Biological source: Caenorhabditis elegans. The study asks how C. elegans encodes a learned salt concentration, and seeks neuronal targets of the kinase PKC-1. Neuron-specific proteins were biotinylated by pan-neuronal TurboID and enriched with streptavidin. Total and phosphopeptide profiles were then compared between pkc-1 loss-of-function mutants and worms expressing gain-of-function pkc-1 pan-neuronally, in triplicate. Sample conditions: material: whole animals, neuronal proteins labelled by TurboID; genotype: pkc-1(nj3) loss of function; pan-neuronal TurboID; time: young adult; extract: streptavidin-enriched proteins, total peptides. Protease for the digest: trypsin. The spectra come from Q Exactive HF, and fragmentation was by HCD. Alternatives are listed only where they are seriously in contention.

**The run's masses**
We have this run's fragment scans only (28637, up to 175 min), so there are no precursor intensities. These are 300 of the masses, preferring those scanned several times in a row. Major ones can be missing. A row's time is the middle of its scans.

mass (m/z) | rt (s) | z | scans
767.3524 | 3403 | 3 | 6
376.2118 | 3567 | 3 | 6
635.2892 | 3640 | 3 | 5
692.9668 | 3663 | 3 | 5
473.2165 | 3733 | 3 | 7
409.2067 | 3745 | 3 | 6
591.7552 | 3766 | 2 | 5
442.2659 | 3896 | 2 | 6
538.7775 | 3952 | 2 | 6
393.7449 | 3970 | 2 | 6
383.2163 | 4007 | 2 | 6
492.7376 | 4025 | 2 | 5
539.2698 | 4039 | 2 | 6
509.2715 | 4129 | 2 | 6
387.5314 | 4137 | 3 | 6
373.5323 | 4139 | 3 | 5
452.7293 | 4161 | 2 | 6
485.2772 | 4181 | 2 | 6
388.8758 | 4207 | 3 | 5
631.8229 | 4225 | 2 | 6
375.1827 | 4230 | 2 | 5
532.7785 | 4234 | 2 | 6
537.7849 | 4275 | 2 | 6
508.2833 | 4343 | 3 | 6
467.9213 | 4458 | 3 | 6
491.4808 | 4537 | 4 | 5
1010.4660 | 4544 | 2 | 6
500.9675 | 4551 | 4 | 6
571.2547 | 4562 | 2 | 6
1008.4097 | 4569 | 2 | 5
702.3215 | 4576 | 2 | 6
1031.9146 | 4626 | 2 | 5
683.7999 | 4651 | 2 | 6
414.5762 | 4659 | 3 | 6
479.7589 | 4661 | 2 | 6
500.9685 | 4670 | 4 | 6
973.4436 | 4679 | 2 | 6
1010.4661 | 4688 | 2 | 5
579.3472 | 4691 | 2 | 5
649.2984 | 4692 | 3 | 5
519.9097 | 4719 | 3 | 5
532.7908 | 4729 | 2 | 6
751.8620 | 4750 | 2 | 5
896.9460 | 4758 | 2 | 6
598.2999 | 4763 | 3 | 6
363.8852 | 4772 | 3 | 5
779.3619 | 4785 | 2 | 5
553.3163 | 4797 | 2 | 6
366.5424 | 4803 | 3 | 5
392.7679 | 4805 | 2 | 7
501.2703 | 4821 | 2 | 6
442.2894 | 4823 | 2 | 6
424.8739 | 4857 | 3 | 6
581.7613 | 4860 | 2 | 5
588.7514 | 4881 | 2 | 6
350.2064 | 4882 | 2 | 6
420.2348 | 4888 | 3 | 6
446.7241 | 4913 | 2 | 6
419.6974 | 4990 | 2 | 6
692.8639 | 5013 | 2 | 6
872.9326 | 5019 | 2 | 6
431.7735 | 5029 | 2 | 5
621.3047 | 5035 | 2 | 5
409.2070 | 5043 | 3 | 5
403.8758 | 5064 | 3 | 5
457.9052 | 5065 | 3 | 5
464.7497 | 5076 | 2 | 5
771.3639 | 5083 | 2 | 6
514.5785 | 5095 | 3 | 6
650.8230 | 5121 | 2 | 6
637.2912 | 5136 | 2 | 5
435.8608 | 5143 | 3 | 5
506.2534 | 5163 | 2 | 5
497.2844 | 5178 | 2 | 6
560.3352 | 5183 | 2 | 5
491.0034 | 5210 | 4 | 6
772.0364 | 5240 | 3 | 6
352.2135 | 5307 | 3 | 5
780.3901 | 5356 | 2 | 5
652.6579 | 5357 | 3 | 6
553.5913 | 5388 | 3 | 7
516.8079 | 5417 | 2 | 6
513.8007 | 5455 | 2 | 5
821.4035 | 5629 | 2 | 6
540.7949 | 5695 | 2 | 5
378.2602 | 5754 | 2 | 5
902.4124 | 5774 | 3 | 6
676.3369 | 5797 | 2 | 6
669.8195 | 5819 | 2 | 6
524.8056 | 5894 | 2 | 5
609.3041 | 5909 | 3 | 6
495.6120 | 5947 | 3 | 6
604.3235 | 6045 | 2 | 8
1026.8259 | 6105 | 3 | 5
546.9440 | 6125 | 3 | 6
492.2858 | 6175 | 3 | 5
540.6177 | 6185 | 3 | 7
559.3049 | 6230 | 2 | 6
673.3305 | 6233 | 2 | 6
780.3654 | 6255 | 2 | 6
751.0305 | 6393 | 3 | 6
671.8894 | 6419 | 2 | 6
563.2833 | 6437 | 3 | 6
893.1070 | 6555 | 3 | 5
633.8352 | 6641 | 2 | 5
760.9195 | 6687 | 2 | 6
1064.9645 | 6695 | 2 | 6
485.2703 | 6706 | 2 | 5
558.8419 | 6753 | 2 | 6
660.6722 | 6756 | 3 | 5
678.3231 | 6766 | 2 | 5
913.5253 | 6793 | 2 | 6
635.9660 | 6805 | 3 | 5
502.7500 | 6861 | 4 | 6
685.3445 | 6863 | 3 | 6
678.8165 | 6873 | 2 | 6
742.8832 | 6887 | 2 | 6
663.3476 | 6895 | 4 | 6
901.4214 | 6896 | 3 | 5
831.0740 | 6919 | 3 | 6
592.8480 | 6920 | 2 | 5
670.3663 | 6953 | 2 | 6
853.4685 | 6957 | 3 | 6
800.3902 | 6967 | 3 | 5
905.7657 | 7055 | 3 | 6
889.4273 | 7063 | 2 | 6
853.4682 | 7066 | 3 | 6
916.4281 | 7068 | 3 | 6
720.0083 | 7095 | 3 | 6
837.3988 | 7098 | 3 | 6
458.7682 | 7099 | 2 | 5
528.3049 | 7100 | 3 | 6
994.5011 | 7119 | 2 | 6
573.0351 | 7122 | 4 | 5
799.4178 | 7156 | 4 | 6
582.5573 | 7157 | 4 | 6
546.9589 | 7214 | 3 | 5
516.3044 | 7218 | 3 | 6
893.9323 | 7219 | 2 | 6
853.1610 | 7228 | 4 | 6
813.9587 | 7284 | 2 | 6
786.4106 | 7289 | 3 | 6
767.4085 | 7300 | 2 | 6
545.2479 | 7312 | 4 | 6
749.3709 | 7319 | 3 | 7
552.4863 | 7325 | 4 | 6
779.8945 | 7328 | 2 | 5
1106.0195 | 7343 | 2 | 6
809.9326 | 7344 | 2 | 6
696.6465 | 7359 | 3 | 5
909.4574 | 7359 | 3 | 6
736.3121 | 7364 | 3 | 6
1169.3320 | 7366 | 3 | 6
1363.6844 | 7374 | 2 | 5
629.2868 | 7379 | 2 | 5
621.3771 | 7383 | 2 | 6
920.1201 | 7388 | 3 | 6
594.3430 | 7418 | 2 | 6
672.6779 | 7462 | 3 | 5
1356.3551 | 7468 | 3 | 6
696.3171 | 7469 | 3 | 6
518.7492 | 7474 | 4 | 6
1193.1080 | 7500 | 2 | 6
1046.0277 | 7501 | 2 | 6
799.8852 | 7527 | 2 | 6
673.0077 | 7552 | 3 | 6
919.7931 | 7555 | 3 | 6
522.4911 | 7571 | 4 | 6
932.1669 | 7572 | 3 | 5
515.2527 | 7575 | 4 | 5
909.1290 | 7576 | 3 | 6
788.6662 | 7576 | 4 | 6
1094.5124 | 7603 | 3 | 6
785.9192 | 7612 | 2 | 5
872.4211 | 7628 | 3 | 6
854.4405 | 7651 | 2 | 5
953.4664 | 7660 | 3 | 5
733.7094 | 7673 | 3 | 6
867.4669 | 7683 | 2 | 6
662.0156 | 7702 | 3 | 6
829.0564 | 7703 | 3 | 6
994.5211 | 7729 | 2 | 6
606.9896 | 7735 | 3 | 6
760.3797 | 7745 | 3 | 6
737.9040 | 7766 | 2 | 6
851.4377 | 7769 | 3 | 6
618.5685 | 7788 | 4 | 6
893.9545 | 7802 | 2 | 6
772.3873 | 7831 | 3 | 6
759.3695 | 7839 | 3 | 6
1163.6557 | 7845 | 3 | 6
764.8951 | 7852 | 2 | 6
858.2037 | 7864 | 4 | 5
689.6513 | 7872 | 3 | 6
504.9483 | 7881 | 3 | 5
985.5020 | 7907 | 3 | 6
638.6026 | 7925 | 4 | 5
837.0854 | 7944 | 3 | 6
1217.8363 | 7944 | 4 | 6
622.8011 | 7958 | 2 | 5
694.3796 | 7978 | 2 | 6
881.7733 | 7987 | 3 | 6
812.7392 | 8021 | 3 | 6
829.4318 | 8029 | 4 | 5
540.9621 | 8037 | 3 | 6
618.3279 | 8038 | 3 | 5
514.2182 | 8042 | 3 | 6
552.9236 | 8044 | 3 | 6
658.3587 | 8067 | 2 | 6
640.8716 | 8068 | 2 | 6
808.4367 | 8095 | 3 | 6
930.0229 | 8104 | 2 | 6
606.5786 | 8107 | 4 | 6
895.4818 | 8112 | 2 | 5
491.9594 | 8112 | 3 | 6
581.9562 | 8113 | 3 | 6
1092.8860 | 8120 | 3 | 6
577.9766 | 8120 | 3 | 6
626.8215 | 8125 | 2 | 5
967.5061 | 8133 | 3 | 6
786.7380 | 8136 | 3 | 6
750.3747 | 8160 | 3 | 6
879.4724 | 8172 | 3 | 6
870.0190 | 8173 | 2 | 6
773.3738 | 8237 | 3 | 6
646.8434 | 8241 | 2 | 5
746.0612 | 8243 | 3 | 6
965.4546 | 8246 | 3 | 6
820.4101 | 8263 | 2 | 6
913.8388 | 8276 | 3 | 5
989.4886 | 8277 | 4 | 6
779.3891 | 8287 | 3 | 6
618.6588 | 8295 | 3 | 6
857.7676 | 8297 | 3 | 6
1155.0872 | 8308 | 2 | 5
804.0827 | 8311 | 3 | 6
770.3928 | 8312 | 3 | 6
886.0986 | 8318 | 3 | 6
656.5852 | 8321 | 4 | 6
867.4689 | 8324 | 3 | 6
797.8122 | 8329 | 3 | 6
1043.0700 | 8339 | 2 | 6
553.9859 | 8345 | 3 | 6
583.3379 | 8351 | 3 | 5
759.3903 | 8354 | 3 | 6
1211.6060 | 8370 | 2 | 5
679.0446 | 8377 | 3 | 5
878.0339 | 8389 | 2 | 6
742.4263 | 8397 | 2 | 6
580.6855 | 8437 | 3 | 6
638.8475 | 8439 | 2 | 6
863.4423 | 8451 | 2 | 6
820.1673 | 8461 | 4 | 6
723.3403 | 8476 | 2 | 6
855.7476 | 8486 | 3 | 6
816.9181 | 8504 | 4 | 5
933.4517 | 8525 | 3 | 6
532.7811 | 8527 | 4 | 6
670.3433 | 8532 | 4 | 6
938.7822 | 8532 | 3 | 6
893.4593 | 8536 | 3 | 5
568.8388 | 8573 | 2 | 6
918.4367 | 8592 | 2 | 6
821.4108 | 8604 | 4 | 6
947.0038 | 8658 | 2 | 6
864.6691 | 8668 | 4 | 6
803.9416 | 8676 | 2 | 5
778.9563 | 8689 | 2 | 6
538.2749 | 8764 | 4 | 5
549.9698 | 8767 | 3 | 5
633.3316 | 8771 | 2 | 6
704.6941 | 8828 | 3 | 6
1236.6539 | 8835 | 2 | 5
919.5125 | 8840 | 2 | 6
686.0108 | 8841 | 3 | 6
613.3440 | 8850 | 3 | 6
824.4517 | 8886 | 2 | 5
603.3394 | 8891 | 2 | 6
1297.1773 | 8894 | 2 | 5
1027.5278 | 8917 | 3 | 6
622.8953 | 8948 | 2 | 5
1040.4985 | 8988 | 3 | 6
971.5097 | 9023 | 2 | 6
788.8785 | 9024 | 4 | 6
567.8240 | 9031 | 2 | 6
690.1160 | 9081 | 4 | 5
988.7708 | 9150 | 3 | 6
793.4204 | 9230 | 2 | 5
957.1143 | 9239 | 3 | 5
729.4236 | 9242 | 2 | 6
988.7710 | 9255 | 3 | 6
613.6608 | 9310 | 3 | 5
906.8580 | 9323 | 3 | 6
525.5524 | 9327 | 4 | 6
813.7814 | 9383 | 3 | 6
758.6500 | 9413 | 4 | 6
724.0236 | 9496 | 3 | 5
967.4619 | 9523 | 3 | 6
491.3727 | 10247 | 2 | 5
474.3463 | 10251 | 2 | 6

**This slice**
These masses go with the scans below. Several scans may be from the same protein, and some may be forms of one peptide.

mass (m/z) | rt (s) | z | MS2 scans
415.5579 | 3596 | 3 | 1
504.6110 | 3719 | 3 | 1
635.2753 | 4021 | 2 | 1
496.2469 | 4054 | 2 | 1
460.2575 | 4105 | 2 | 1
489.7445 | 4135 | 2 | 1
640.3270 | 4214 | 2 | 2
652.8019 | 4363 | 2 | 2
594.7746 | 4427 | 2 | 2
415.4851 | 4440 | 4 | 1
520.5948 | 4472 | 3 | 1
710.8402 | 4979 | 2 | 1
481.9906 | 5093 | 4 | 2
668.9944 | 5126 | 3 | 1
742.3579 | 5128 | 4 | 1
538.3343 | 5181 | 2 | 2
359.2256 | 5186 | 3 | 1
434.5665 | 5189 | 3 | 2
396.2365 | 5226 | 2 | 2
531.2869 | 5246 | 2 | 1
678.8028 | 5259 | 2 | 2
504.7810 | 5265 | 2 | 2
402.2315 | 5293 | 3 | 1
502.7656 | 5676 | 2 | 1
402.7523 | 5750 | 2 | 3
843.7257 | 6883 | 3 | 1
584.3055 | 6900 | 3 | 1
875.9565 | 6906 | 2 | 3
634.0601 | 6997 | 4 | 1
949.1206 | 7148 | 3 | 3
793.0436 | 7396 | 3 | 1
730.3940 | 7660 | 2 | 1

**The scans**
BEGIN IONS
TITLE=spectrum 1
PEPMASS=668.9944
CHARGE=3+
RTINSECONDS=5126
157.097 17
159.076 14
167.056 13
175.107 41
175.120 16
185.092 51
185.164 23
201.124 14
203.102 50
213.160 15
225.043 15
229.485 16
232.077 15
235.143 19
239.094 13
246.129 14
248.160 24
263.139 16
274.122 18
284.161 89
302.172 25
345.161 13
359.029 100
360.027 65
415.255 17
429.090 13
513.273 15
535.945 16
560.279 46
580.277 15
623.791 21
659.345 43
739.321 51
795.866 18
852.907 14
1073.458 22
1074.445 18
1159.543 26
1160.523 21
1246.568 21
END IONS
Plausible peptides:
* TTVIIC[Carbamidomethyl]ASPSHFNEAETK 0.90
Source protein: Kinesin heavy chain (unc-116, P34540)
Explained peaks: 248.16 (y2), 1159.54 (y10), 580.28 (y10++), 1246.57 (y11), 623.79 (y11++), 739.32 (y13++), 795.87 (y14++), 203.10 (b2), 302.17 (b3), 415.26 (b4), 185.09 (b2-H2O), 284.16 (b3-H2O), 175.11 (a2), 159.08 (int(AS)), 185.16 (int(VI-CO)), 201.12 (int(TV)), 213.16 (int(VI)), 232.08 (int(C[Carbamidomethyl]A)), 246.13 (int(IC[Carbamidomethyl]-CO)), 274.12 (int(IC[Carbamidomethyl])), 345.16 (int(IC[Carbamidomethyl]A))

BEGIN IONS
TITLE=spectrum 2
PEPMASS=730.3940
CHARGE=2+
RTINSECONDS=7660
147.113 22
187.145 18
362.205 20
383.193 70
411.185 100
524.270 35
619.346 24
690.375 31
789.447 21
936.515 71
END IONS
Plausible peptides:
* [Gln->pyro-Glu]-QADLIFVAGTVTNK 0.99
Source protein: Probable NADH dehydrogenase [ubiquinone] iron-sulfur protein 7, mitochondrial (nduf-7, Q94360)
Explained peaks: 147.11 (y1), 362.21 (y3), 619.35 (y6), 690.38 (y7), 789.45 (y8), 936.52 (y9), 411.19 (b4), 524.27 (b5), 383.19 (a4)

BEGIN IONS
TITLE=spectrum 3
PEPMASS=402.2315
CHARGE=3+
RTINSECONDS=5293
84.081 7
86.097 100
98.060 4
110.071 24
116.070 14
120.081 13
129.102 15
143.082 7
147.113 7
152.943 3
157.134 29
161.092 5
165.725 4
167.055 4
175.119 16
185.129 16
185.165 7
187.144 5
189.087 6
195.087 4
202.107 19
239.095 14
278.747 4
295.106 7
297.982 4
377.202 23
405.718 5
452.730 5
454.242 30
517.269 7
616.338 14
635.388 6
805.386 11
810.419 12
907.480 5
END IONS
Plausible peptides:
* LALPGHVNLDR 0.99
Source protein: Farnesyl pyrophosphate synthase (fdps-1, O62336)
Explained peaks: 175.12 (y1), 517.27 (y4), 616.34 (y5), 377.20 (y6++), 810.42 (y7), 405.72 (y7++), 907.48 (y8), 454.24 (y8++), 185.13 (b2), 157.13 (a2), 195.09 (int(GH)), 86.10 (imm L/I), 110.07 (imm H)

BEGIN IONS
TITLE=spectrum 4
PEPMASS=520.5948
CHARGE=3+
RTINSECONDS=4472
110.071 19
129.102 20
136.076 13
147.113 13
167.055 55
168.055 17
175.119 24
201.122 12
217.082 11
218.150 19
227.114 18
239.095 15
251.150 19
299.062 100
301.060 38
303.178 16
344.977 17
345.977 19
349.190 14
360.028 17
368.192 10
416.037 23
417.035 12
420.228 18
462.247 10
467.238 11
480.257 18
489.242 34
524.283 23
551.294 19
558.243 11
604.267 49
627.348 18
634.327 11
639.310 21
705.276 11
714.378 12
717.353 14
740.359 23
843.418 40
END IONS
Plausible peptides:
* VRELESELDGEQR 0.99
Source protein: Myosin-4 (unc-54, P02566)
Explained peaks: 175.12 (y1), 303.18 (y2), 489.24 (y4), 604.27 (y5), 717.35 (y6), 627.35 (b5), 714.38 (b6), 843.42 (b7), 368.19 (b3-NH3)
Apparently also in the isolation window: SRPGC[Carbamidomethyl]M[Oxidation]ITDTTFR (3+), giving 524.28 (y4), 558.24 (b5), 639.31 (y5), 705.28 (b6), 740.36 (y6)

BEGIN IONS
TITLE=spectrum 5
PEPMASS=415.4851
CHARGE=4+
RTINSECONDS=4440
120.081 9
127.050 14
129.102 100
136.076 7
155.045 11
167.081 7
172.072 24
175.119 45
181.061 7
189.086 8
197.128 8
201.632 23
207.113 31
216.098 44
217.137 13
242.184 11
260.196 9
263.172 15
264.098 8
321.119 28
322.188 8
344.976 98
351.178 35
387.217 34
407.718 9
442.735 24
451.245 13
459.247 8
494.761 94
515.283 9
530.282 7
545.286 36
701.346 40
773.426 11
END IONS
Plausible peptides:
* LKSQLTSQLEEARR 0.99
Source protein: Myosin-4 (unc-54, P02566)
Explained peaks: 175.12 (y1), 201.63 (y3++), 773.43 (y6), 387.22 (y6++), 451.25 (y7++), 494.76 (y8++), 545.29 (y9++), 242.18 (b2), 442.74 (y7-NH3++)

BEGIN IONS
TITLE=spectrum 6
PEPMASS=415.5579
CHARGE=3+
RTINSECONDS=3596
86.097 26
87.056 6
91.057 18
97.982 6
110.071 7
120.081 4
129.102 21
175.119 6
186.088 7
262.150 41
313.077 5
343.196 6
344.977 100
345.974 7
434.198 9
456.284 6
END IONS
Plausible peptides:
* DKVIVANAGDSR 0.90
Source protein: Protein phosphatase ppm-1.G (ppm-1.G, P49595)
Explained peaks: 175.12 (y1), 262.15 (y2), 434.20 (y4), 343.20 (b3), 456.28 (b4), 86.10 (imm L/I), 87.06 (imm N)

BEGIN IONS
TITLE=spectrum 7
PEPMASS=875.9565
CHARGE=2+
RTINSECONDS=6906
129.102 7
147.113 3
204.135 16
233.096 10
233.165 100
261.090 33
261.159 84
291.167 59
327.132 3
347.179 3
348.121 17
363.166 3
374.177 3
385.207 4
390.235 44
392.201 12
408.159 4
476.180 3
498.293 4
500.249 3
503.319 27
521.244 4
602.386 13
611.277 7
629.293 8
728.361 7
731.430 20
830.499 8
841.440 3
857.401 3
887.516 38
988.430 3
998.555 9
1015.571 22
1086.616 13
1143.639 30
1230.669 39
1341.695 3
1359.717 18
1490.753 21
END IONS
Plausible peptides:
* FIMESGAQGVEVIVSGK 0.99
Source protein: Small ribosomal subunit protein uS3 (rps-3, P48152)
Explained peaks: 147.11 (y1), 204.14 (y2), 291.17 (y3), 390.24 (y4), 503.32 (y5), 602.39 (y6), 731.43 (y7), 830.50 (y8), 887.52 (y9), 1015.57 (y10), 1086.62 (y11), 1143.64 (y12), 1230.67 (y13), 1359.72 (y14), 1490.75 (y15), 261.16 (b2), 392.20 (b3), 521.24 (b4), 129.10 (y1-H2O), 998.56 (y10-NH3), 1341.70 (y14-H2O), 233.17 (a2), 233.10 (int(ME-CO)), 261.09 (int(ME)), 348.12 (int(MES)), 374.18 (int(IME)), 385.21 (int(GVEV))

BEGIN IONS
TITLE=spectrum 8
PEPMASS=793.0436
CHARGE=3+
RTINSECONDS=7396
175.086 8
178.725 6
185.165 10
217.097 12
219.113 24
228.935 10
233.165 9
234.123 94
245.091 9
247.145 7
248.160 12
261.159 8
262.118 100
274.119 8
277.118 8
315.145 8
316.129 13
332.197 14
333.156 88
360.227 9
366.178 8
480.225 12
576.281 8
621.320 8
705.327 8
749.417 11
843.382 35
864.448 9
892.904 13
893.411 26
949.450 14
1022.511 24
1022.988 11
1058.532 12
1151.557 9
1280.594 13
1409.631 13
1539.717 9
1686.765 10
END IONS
Plausible peptides:
* NFAFIVFEEEESADKASSQTK 0.99
Source protein: RRM domain-containing protein (sqd-1, Q4W5P0)
Explained peaks: 248.16 (y2), 621.32 (y6), 749.42 (y7), 864.45 (y8), 1022.51 (y10), 1151.56 (y11), 576.28 (y11++), 1280.59 (y12), 1409.63 (y13), 705.33 (y13++), 843.38 (y15++), 892.90 (y16++), 949.45 (y17++), 1022.99 (y18++), 262.12 (b2), 333.16 (b3), 480.23 (b4), 245.09 (b2-NH3), 315.15 (b3-H2O), 316.13 (b3-NH3), 234.12 (a2), 219.11 (int(FA)), 233.17 (int(FI-CO)), 247.15 (int(VF)), 261.16 (int(FI)), 277.12 (int(FE)), 332.20 (int(AFI)), 360.23 (int(FIV)), 366.18 (int(FAF)), 893.41 (y16++ isotope)

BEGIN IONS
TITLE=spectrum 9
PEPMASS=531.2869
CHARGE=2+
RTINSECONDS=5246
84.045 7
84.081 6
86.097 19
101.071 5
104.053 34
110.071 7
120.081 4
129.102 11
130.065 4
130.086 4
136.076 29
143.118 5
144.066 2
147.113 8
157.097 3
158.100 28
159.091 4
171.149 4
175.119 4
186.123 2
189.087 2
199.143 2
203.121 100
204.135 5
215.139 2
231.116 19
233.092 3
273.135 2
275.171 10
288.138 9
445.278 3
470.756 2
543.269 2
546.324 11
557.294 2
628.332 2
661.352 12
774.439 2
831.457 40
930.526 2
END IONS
Plausible peptides:
* MVGLDTGLAGK 0.99
Source protein: Glutamate dehydrogenase (gdh-1, Q23621)
Explained peaks: 147.11 (y1), 204.14 (y2), 275.17 (y3), 445.28 (y5), 546.32 (y6), 661.35 (y7), 774.44 (y8), 831.46 (y9), 930.53 (y10), 231.12 (b2), 288.14 (b3), 129.10 (y1-H2O), 130.09 (y1-NH3), 186.12 (y2-H2O), 203.12 (a2), 157.10 (int(VG)), 84.08 (imm K-NH3), 86.10 (imm L/I), 104.05 (imm M)

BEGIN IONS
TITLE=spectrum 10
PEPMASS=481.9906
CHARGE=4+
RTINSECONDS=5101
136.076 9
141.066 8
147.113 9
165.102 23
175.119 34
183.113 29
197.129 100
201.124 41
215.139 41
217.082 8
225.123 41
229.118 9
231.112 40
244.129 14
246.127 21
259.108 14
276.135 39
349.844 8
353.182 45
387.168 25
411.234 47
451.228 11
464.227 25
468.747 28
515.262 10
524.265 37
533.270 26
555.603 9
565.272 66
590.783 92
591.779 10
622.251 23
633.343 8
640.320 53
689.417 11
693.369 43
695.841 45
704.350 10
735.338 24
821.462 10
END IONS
Plausible peptides:
* ELQFQVDEDKKNFER 0.99
Source protein: Myosin-4 (unc-54, P02566)
Explained peaks: 175.12 (y1), 451.23 (y3), 565.27 (y4), 693.37 (y5), 821.46 (y6), 411.23 (y6++), 468.75 (y7++), 533.27 (y8++), 590.78 (y9++), 640.32 (y10++), 704.35 (y11++), 524.27 (y8-H2O++), 695.84 (y11-NH3++), 225.12 (b2-H2O), 353.18 (b3-H2O), 215.14 (a2), 244.13 (int(DK)), 276.14 (int(QF))

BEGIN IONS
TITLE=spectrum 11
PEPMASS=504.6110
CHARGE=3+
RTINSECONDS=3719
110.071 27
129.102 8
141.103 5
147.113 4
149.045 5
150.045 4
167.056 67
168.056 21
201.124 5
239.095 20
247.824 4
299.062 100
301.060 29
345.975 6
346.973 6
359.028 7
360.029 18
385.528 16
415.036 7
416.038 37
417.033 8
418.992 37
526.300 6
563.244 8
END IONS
Plausible peptides: none found

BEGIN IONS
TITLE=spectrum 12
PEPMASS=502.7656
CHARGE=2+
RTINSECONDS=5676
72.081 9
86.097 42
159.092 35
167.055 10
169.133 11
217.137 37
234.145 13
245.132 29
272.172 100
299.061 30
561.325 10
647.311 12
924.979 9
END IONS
Plausible peptides:
* IMLPYDPR 0.90
Source protein: Small ribosomal subunit protein uS3 (rps-3, P48152)
Explained peaks: 272.17 (y2), 647.31 (y5), 245.13 (b2), 217.14 (a2), 86.10 (imm L/I)

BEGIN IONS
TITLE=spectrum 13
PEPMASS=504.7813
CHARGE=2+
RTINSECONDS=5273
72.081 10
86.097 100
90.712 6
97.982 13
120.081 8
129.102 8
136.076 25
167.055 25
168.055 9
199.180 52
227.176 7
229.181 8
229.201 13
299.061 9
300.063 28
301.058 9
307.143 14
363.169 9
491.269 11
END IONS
Plausible peptides:
* LLYQALC[Carbamidomethyl]K 0.90
Source protein: Probable mitochondrial pyruvate carrier 2 (mpc-2, O01578)
Explained peaks: 307.14 (y2), 491.27 (y4), 227.18 (b2), 129.10 (y1-H2O), 199.18 (a2), 363.17 (int(YQA)), 86.10 (imm L/I), 136.08 (imm Y)

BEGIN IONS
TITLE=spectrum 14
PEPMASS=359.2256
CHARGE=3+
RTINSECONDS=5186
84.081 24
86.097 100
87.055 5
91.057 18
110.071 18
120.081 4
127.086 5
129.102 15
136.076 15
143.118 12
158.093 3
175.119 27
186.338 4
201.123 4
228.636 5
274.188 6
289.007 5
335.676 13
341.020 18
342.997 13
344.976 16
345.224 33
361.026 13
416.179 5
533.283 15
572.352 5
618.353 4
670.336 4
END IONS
Plausible peptides:
* YKLVGGLAVR 0.99
Source protein: Small ribosomal subunit protein uS3 (rps-3, P48152)
Explained peaks: 175.12 (y1), 274.19 (y2), 345.22 (y3), 572.35 (y6), 158.09 (y1-NH3), 84.08 (imm K-NH3), 86.10 (imm L/I), 136.08 (imm Y)

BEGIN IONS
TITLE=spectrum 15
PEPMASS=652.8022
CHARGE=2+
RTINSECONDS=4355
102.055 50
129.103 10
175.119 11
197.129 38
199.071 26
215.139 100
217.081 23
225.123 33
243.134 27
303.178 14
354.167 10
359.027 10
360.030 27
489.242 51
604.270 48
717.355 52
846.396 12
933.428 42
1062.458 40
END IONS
Against scan 4, this peptide measures about 255.17 Da lighter. The peaks in common include scan 4's y1, y2, y4, y5 and y6.
Plausible peptides:
* ELESELDGEQR 0.99
Source protein: Myosin-4 (unc-54, P02566)
Explained peaks: 175.12 (y1), 303.18 (y2), 489.24 (y4), 604.27 (y5), 717.36 (y6), 846.40 (y7), 933.43 (y8), 243.13 (b2), 225.12 (b2-H2O), 354.17 (b3-H2O), 102.06 (a1), 215.14 (a2), 199.07 (int(ES-H2O)), 217.08 (int(ES))

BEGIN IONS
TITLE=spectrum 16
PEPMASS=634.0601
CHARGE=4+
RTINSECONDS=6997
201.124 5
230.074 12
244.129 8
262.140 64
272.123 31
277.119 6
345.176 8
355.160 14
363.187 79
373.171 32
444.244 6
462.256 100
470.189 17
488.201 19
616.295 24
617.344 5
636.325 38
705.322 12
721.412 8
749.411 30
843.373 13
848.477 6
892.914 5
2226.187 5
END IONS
Relative to scan 8, this peptide measures about 156.10 Da heavier. Recurring here: that scan's y13++ and y15++. Shifted by that mass: scan 8's b4 to 636.33 (b5 here).
Plausible peptides:
* RNFAFIVFEEEESADKASSQTK 0.60
Source protein: RRM domain-containing protein (sqd-1, Q4W5P0), if the peptide is right
Explained peaks: 705.32 (y13++), 843.37 (y15++), 636.33 (b5), 749.41 (b6), 848.48 (b7), 892.91 (b15++), 721.41 (a6)

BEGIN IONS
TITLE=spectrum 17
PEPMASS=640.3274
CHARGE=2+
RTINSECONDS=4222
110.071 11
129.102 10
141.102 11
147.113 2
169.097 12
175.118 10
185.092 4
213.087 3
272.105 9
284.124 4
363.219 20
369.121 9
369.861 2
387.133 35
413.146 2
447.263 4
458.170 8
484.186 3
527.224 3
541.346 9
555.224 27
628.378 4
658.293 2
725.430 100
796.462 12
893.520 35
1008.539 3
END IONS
Plausible peptides:
* C[Pyro-carbamidomethyl]KDPAPSPAVVR 0.75
Source protein: Importin subunit alpha-3 (ima-3, Q19969), if the peptide is right
Explained peaks: 175.12 (y1), 541.35 (y5), 628.38 (y6), 725.43 (y7), 363.22 (y7++), 796.46 (y8), 893.52 (y9), 447.26 (y9++), 1008.54 (y10), 272.11 (b2), 387.13 (b3), 484.19 (b4), 555.22 (b5), 369.12 (b3-H2O), 527.22 (a5), 141.10 (int(PA-CO)), 169.10 (int(PA)), 185.09 (int(PS)), 213.09 (int(DP)), 284.12 (int(DPA))

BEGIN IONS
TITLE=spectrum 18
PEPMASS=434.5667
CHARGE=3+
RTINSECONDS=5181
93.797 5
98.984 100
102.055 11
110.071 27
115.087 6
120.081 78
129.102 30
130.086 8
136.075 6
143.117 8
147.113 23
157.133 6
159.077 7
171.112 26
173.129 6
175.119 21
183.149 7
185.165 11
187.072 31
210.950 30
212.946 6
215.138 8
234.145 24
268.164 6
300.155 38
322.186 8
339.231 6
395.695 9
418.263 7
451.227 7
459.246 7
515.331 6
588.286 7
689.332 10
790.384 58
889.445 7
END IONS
Plausible peptides:
* LGELVTTEHFR 0.99
Source protein: Protein MAK10 homolog (natc-1, O17003)
Explained peaks: 175.12 (y1), 322.19 (y2), 459.25 (y3), 588.29 (y4), 689.33 (y5), 790.38 (y6), 395.70 (y6++), 889.45 (y7), 171.11 (b2), 300.16 (b3), 143.12 (a2), 159.08 (int(GE-CO)), 187.07 (int(GE)), 102.06 (imm E), 110.07 (imm H), 120.08 (imm F)

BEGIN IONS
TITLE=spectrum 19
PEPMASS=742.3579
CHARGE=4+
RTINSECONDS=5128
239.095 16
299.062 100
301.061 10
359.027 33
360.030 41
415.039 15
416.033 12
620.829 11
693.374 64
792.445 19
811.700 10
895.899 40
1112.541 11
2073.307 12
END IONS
Plausible peptides:
* KQAEYEAADARDQANEANAQVSSLTSAK 0.60
Source protein: Myosin-4 (unc-54, P02566), if the peptide is right
Explained peaks: 693.37 (y7), 792.45 (y8), 895.90 (b16++)

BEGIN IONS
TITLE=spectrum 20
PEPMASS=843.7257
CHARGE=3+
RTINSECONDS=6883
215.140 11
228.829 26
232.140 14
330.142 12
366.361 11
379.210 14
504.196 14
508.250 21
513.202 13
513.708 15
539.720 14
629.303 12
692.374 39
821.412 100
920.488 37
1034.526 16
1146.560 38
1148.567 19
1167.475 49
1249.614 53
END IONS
Plausible peptides:
* KNDEC[Carbamidomethyl]YNTAAITNNVEALEFGR 0.99
Source protein: ER membrane protein complex subunit 6 (emc-6, Q7KPW6)
Explained peaks: 232.14 (y2), 379.21 (y3), 508.25 (y4), 692.37 (y6), 821.41 (y7), 920.49 (y8), 1034.53 (y9), 1148.57 (y10), 1249.61 (y11), 513.20 (b8++), 1167.48 (b10), 504.20 (b8-H2O++), 539.72 (b9-H2O++), 215.14 (int(IT)), 330.14 (int(TNN)), 513.71 (b8++ isotope)

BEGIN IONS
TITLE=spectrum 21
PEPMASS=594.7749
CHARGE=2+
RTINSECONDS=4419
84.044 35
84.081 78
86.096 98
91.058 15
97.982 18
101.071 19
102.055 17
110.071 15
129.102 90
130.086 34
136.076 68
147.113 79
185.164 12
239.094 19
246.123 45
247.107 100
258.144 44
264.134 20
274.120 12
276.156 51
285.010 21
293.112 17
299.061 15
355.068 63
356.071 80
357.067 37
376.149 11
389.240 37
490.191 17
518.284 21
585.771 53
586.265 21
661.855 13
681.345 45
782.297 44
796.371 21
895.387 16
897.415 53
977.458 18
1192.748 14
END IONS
Plausible peptides:
* QYTDYEIEK 0.99
Source protein: Glutamate dehydrogenase (gdh-1, Q23621)
Explained peaks: 147.11 (y1), 276.16 (y2), 389.24 (y3), 518.28 (y4), 681.35 (y5), 796.37 (y6), 897.42 (y7), 129.10 (y1-H2O), 130.09 (y1-NH3), 258.14 (y2-H2O), 274.12 (b2-H2O), 376.15 (b3-NH3), 490.19 (b4-H2O), 782.30 (b6-H2O), 895.39 (b7-H2O), 101.07 (a1), 264.13 (a2), 585.77 (precursor-H2O++), 586.27 (precursor-NH3++), 293.11 (int(YE)), 84.04 (imm E-H2O), 84.08 (imm K-NH3), 86.10 (imm L/I), 102.06 (imm E), 136.08 (imm Y)

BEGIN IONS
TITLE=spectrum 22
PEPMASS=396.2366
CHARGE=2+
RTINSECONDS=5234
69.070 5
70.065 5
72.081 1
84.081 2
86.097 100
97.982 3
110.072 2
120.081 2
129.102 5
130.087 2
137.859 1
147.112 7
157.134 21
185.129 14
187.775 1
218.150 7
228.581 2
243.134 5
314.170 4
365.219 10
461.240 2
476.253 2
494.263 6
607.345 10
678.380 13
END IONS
Plausible peptides:
* IAIEFAK 0.99
Source protein: Glutamate dehydrogenase (gdh-1, Q23621)
Explained peaks: 147.11 (y1), 218.15 (y2), 365.22 (y3), 494.26 (y4), 607.35 (y5), 678.38 (y6), 185.13 (b2), 129.10 (y1-H2O), 130.09 (y1-NH3), 476.25 (y4-H2O), 157.13 (a2), 243.13 (int(IE)), 314.17 (int(AIE)), 461.24 (int(AIEF)), 84.08 (imm K-NH3), 86.10 (imm L/I), 120.08 (imm F)

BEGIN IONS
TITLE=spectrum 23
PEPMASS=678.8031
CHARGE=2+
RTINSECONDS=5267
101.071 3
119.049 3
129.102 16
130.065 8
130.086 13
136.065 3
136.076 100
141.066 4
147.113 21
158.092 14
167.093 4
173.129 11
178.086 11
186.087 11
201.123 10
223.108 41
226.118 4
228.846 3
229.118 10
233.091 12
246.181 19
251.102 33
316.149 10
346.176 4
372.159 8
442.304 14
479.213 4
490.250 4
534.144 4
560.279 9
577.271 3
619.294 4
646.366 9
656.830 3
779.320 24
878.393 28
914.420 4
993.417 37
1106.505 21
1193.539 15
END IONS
Plausible peptides:
* YSLDVC[Carbamidomethyl]EDEVK 0.99
Source protein: Glutamate dehydrogenase (gdh-1, Q23621)
Explained peaks: 147.11 (y1), 246.18 (y2), 490.25 (y4), 619.29 (y5), 779.32 (y6), 878.39 (y7), 993.42 (y8), 1106.51 (y9), 1193.54 (y10), 251.10 (b2), 479.21 (b4), 129.10 (y1-H2O), 130.09 (y1-NH3), 233.09 (b2-H2O), 346.18 (b3-H2O), 223.11 (a2), 173.13 (int(SL-CO)), 201.12 (int(SL)), 229.12 (int(LD)), 316.15 (int(SLD)), 136.08 (imm Y)

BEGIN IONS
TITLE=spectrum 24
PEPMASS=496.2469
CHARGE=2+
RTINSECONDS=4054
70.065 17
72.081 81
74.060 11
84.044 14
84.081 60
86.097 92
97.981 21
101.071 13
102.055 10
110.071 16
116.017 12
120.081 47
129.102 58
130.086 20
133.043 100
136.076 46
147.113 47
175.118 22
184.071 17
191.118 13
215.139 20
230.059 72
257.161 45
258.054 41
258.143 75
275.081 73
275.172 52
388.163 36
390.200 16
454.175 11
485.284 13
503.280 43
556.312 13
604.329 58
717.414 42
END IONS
Plausible peptides:
* C[Carbamidomethyl]NLTLDQK 0.99
Source protein: Myosin-4 (unc-54, P02566) (or a close relative)
Explained peaks: 147.11 (y1), 275.17 (y2), 390.20 (y3), 503.28 (y4), 604.33 (y5), 717.41 (y6), 275.08 (b2), 388.16 (b3), 129.10 (y1-H2O), 130.09 (y1-NH3), 257.16 (y2-H2O), 258.14 (y2-NH3), 258.05 (b2-NH3), 133.04 (a1), 215.14 (int(LT)), 74.06 (imm T), 84.04 (imm Q-NH3), 84.08 (imm K-NH3), 86.10 (imm L/I), 101.07 (imm Q)

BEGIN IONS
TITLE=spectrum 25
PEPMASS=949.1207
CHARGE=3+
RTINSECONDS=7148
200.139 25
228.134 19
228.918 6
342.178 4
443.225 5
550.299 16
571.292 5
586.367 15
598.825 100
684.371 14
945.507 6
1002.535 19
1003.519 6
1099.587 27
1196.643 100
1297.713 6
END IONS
Plausible peptides:
* NINTQIEDDSETSTTPPGPFDANLLR 0.90
Source protein: Importin subunit alpha-3 (ima-3, Q19969)
Explained peaks: 586.37 (y5), 945.51 (y8), 1002.54 (y9), 1099.59 (y10), 550.30 (y10++), 1196.64 (y11), 598.83 (y11++), 228.13 (b2), 342.18 (b3), 443.23 (b4), 571.29 (b5), 684.37 (b6), 200.14 (a2)

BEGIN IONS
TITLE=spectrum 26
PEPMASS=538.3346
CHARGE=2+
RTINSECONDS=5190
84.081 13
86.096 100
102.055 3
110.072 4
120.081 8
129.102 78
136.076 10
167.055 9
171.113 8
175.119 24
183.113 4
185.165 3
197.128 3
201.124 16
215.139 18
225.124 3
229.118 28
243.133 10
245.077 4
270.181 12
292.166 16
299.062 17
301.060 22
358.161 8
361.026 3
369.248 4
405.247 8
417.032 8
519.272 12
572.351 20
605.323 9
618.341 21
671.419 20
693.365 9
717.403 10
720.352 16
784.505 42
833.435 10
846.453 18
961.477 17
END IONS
Plausible peptides:
* YKLVGGLAVR 0.90
Source protein: Small ribosomal subunit protein uS3 (rps-3, P48152)
Explained peaks: 175.12 (y1), 572.35 (y6), 671.42 (y7), 784.51 (y8), 292.17 (b2), 405.25 (b3), 270.18 (int(LVG)), 84.08 (imm K-NH3), 86.10 (imm L/I), 136.08 (imm Y)

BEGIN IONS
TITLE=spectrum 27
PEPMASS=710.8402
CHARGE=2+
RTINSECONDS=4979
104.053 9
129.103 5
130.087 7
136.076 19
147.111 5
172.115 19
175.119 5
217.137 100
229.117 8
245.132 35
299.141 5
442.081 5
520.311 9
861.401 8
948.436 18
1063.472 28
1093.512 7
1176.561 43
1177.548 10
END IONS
Plausible peptides:
* MILDSSENEINR 0.90
Source protein: Short-chain dehydrogenase/reductase 3 (dhs-4, O18030)
Explained peaks: 175.12 (y1), 861.40 (y7), 948.44 (y8), 1063.47 (y9), 1176.56 (y10), 245.13 (b2), 217.14 (a2), 229.12 (int(LD)), 104.05 (imm M)

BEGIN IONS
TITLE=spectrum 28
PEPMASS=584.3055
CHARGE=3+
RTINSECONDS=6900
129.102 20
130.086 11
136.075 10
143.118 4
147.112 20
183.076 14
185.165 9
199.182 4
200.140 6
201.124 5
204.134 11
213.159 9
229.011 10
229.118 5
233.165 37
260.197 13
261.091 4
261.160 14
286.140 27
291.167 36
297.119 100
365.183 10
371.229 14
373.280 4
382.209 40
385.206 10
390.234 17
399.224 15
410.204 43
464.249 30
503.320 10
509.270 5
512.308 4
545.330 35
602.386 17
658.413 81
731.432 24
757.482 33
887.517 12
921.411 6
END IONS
Same neutral mass as scan 7, in a different charge state and at about the same time. The peaks in common include that scan's y1, y2, y3, y4, y5, y6, y7 and y9.
Plausible peptides:
* FIMESGAQGVEVIVSGK 0.99
Source protein: Small ribosomal subunit protein uS3 (rps-3, P48152)
Explained peaks: 147.11 (y1), 204.13 (y2), 291.17 (y3), 390.23 (y4), 503.32 (y5), 602.39 (y6), 731.43 (y7), 887.52 (y9), 261.16 (b2), 921.41 (b9), 129.10 (y1-H2O), 130.09 (y1-NH3), 233.17 (a2), 286.14 (int(GVE)), 385.21 (int(GVEV))

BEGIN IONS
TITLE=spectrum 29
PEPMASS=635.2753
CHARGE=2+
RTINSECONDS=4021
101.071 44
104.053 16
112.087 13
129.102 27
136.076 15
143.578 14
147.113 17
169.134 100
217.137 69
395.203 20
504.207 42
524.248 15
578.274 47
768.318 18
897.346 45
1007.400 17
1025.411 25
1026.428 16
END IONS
Plausible peptides:
* LMQEDEEGYR 0.99
Source protein: SWI/SNF chromatin remodeling complex core catalytic subunit swsn-4 (swsn-4, G5EF53)
Explained peaks: 395.20 (y3), 524.25 (y4), 768.32 (y6), 897.35 (y7), 1025.41 (y8), 1007.40 (y8-H2O), 504.21 (y8-H2O++), 217.14 (a2), 101.07 (imm Q), 104.05 (imm M), 112.09 (imm R-NH3), 136.08 (imm Y)

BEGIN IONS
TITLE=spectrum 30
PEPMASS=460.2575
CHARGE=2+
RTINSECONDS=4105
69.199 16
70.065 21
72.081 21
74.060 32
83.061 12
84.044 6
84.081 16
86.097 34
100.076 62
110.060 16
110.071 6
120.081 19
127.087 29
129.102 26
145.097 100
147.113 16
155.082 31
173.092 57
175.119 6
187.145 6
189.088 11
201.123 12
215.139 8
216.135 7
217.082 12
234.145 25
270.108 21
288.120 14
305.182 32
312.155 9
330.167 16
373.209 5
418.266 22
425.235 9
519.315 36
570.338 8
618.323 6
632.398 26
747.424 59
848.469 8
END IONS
Plausible peptides:
* ATDLTLASK 0.99
Source protein: Myosin-4 (unc-54, P02566)
Explained peaks: 147.11 (y1), 234.15 (y2), 305.18 (y3), 418.27 (y4), 519.32 (y5), 632.40 (y6), 747.42 (y7), 848.47 (y8), 173.09 (b2), 288.12 (b3), 129.10 (y1-H2O), 216.14 (y2-H2O), 201.12 (y4-NH3++), 155.08 (b2-H2O), 270.11 (b3-H2O), 145.10 (a2), 187.15 (int(LT-CO)), 189.09 (int(TD-CO)), 215.14 (int(LT)), 217.08 (int(TD)), 312.16 (int(TDL-H2O)), 330.17 (int(TDL)), 373.21 (int(TLAS)), 74.06 (imm T), 84.08 (imm K-NH3), 86.10 (imm L/I)

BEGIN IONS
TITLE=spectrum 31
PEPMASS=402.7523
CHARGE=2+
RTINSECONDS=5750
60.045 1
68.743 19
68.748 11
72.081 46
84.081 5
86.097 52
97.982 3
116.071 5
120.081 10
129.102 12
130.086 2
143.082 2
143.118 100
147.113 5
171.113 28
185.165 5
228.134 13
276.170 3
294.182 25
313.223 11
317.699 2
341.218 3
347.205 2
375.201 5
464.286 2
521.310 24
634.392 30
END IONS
Plausible peptides:
* AVIGGIFK 0.99
Source protein: Small ribosomal subunit protein uS3 (rps-3, P48152)
Explained peaks: 147.11 (y1), 294.18 (y2), 464.29 (y4), 521.31 (y5), 634.39 (y6), 317.70 (y6++), 171.11 (b2), 341.22 (b4), 129.10 (y1-H2O), 130.09 (y1-NH3), 276.17 (y2-H2O), 143.12 (a2), 313.22 (a4), 228.13 (int(IGG)), 375.20 (int(GGIF)), 72.08 (imm V), 84.08 (imm K-NH3), 86.10 (imm L/I), 120.08 (imm F)

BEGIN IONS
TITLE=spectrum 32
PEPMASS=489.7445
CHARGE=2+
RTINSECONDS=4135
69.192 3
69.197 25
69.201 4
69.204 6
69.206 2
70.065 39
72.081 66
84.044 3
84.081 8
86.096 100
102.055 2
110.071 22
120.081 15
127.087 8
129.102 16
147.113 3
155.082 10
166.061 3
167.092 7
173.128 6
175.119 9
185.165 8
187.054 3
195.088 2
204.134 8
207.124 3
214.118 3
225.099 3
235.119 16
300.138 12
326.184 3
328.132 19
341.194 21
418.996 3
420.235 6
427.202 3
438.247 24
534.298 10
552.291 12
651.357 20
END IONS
Plausible peptides: no reliable match

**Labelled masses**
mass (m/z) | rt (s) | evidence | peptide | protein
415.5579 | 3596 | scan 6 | DKVIVANAGDSR | ppm-1.G
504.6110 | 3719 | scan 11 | no label | -
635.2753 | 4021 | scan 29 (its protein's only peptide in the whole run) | LMQEDEEGYR | swsn-4 (rests on one peptide)
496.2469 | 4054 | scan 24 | C[Carbamidomethyl]NLTLDQK | unc-54 (or a close relative)
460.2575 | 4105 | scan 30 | ATDLTLASK | unc-54
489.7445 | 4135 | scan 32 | no label | -
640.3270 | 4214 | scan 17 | C[Pyro-carbamidomethyl]KDPAPSPAVVR (uncertain) | ima-3, if the peptide is right
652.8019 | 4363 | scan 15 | ELESELDGEQR | unc-54
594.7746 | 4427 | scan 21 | QYTDYEIEK | gdh-1
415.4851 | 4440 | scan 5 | LKSQLTSQLEEARR | unc-54
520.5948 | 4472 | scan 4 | VRELESELDGEQR | unc-54
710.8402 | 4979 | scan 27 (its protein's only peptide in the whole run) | MILDSSENEINR | dhs-4 (rests on one peptide)
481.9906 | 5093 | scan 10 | ELQFQVDEDKKNFER | unc-54
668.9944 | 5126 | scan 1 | TTVIIC[Carbamidomethyl]ASPSHFNEAETK | unc-116
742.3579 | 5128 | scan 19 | KQAEYEAADARDQANEANAQVSSLTSAK (uncertain) | unc-54, if the peptide is right
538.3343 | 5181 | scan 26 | YKLVGGLAVR | rps-3
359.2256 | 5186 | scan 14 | YKLVGGLAVR | rps-3
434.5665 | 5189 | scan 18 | LGELVTTEHFR | natc-1
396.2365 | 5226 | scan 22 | IAIEFAK | gdh-1
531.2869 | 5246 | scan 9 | MVGLDTGLAGK | gdh-1
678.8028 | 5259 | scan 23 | YSLDVC[Carbamidomethyl]EDEVK | gdh-1
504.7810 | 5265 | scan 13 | LLYQALC[Carbamidomethyl]K | mpc-2
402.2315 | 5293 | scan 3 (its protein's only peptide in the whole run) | LALPGHVNLDR | fdps-1 (rests on one peptide)
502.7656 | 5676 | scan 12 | IMLPYDPR | rps-3
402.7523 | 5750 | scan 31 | AVIGGIFK | rps-3
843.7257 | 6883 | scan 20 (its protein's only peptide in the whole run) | KNDEC[Carbamidomethyl]YNTAAITNNVEALEFGR | emc-6 (rests on one peptide)
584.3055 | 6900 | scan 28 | FIMESGAQGVEVIVSGK | rps-3
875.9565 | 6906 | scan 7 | FIMESGAQGVEVIVSGK | rps-3
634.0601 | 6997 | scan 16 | RNFAFIVFEEEESADKASSQTK (uncertain) | sqd-1, if the peptide is right
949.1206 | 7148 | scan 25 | NINTQIEDDSETSTTPPGPFDANLLR | ima-3
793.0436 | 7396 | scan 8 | NFAFIVFEEEESADKASSQTK | sqd-1
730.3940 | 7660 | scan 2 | [Gln->pyro-Glu]-QADLIFVAGTVTNK | nduf-7

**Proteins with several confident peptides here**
- Scans 4, 5, 10, 15, 24 and 30: 6 peptides of Myosin-4 (unc-54, P02566). These scans cover residues 441-448, 542-550, 1313-1326, 1828-1840 and 1858-1872 of its 1963 residues. 1 of the peptides could also come from a close relative. Scan 19 may belong here too.
- Scans 7, 12, 14, 26, 28 and 31: 4 peptides of Small ribosomal subunit protein uS3 (rps-3, P48152). These scans cover residues 13-20, 109-118, 127-143 and 190-197 of its 247 residues.
- Scans 9, 21, 22 and 23: 4 peptides of Glutamate dehydrogenase (gdh-1, Q23621). These scans cover residues 130-140, 170-178, 183-189 and 270-280 of its 536 residues.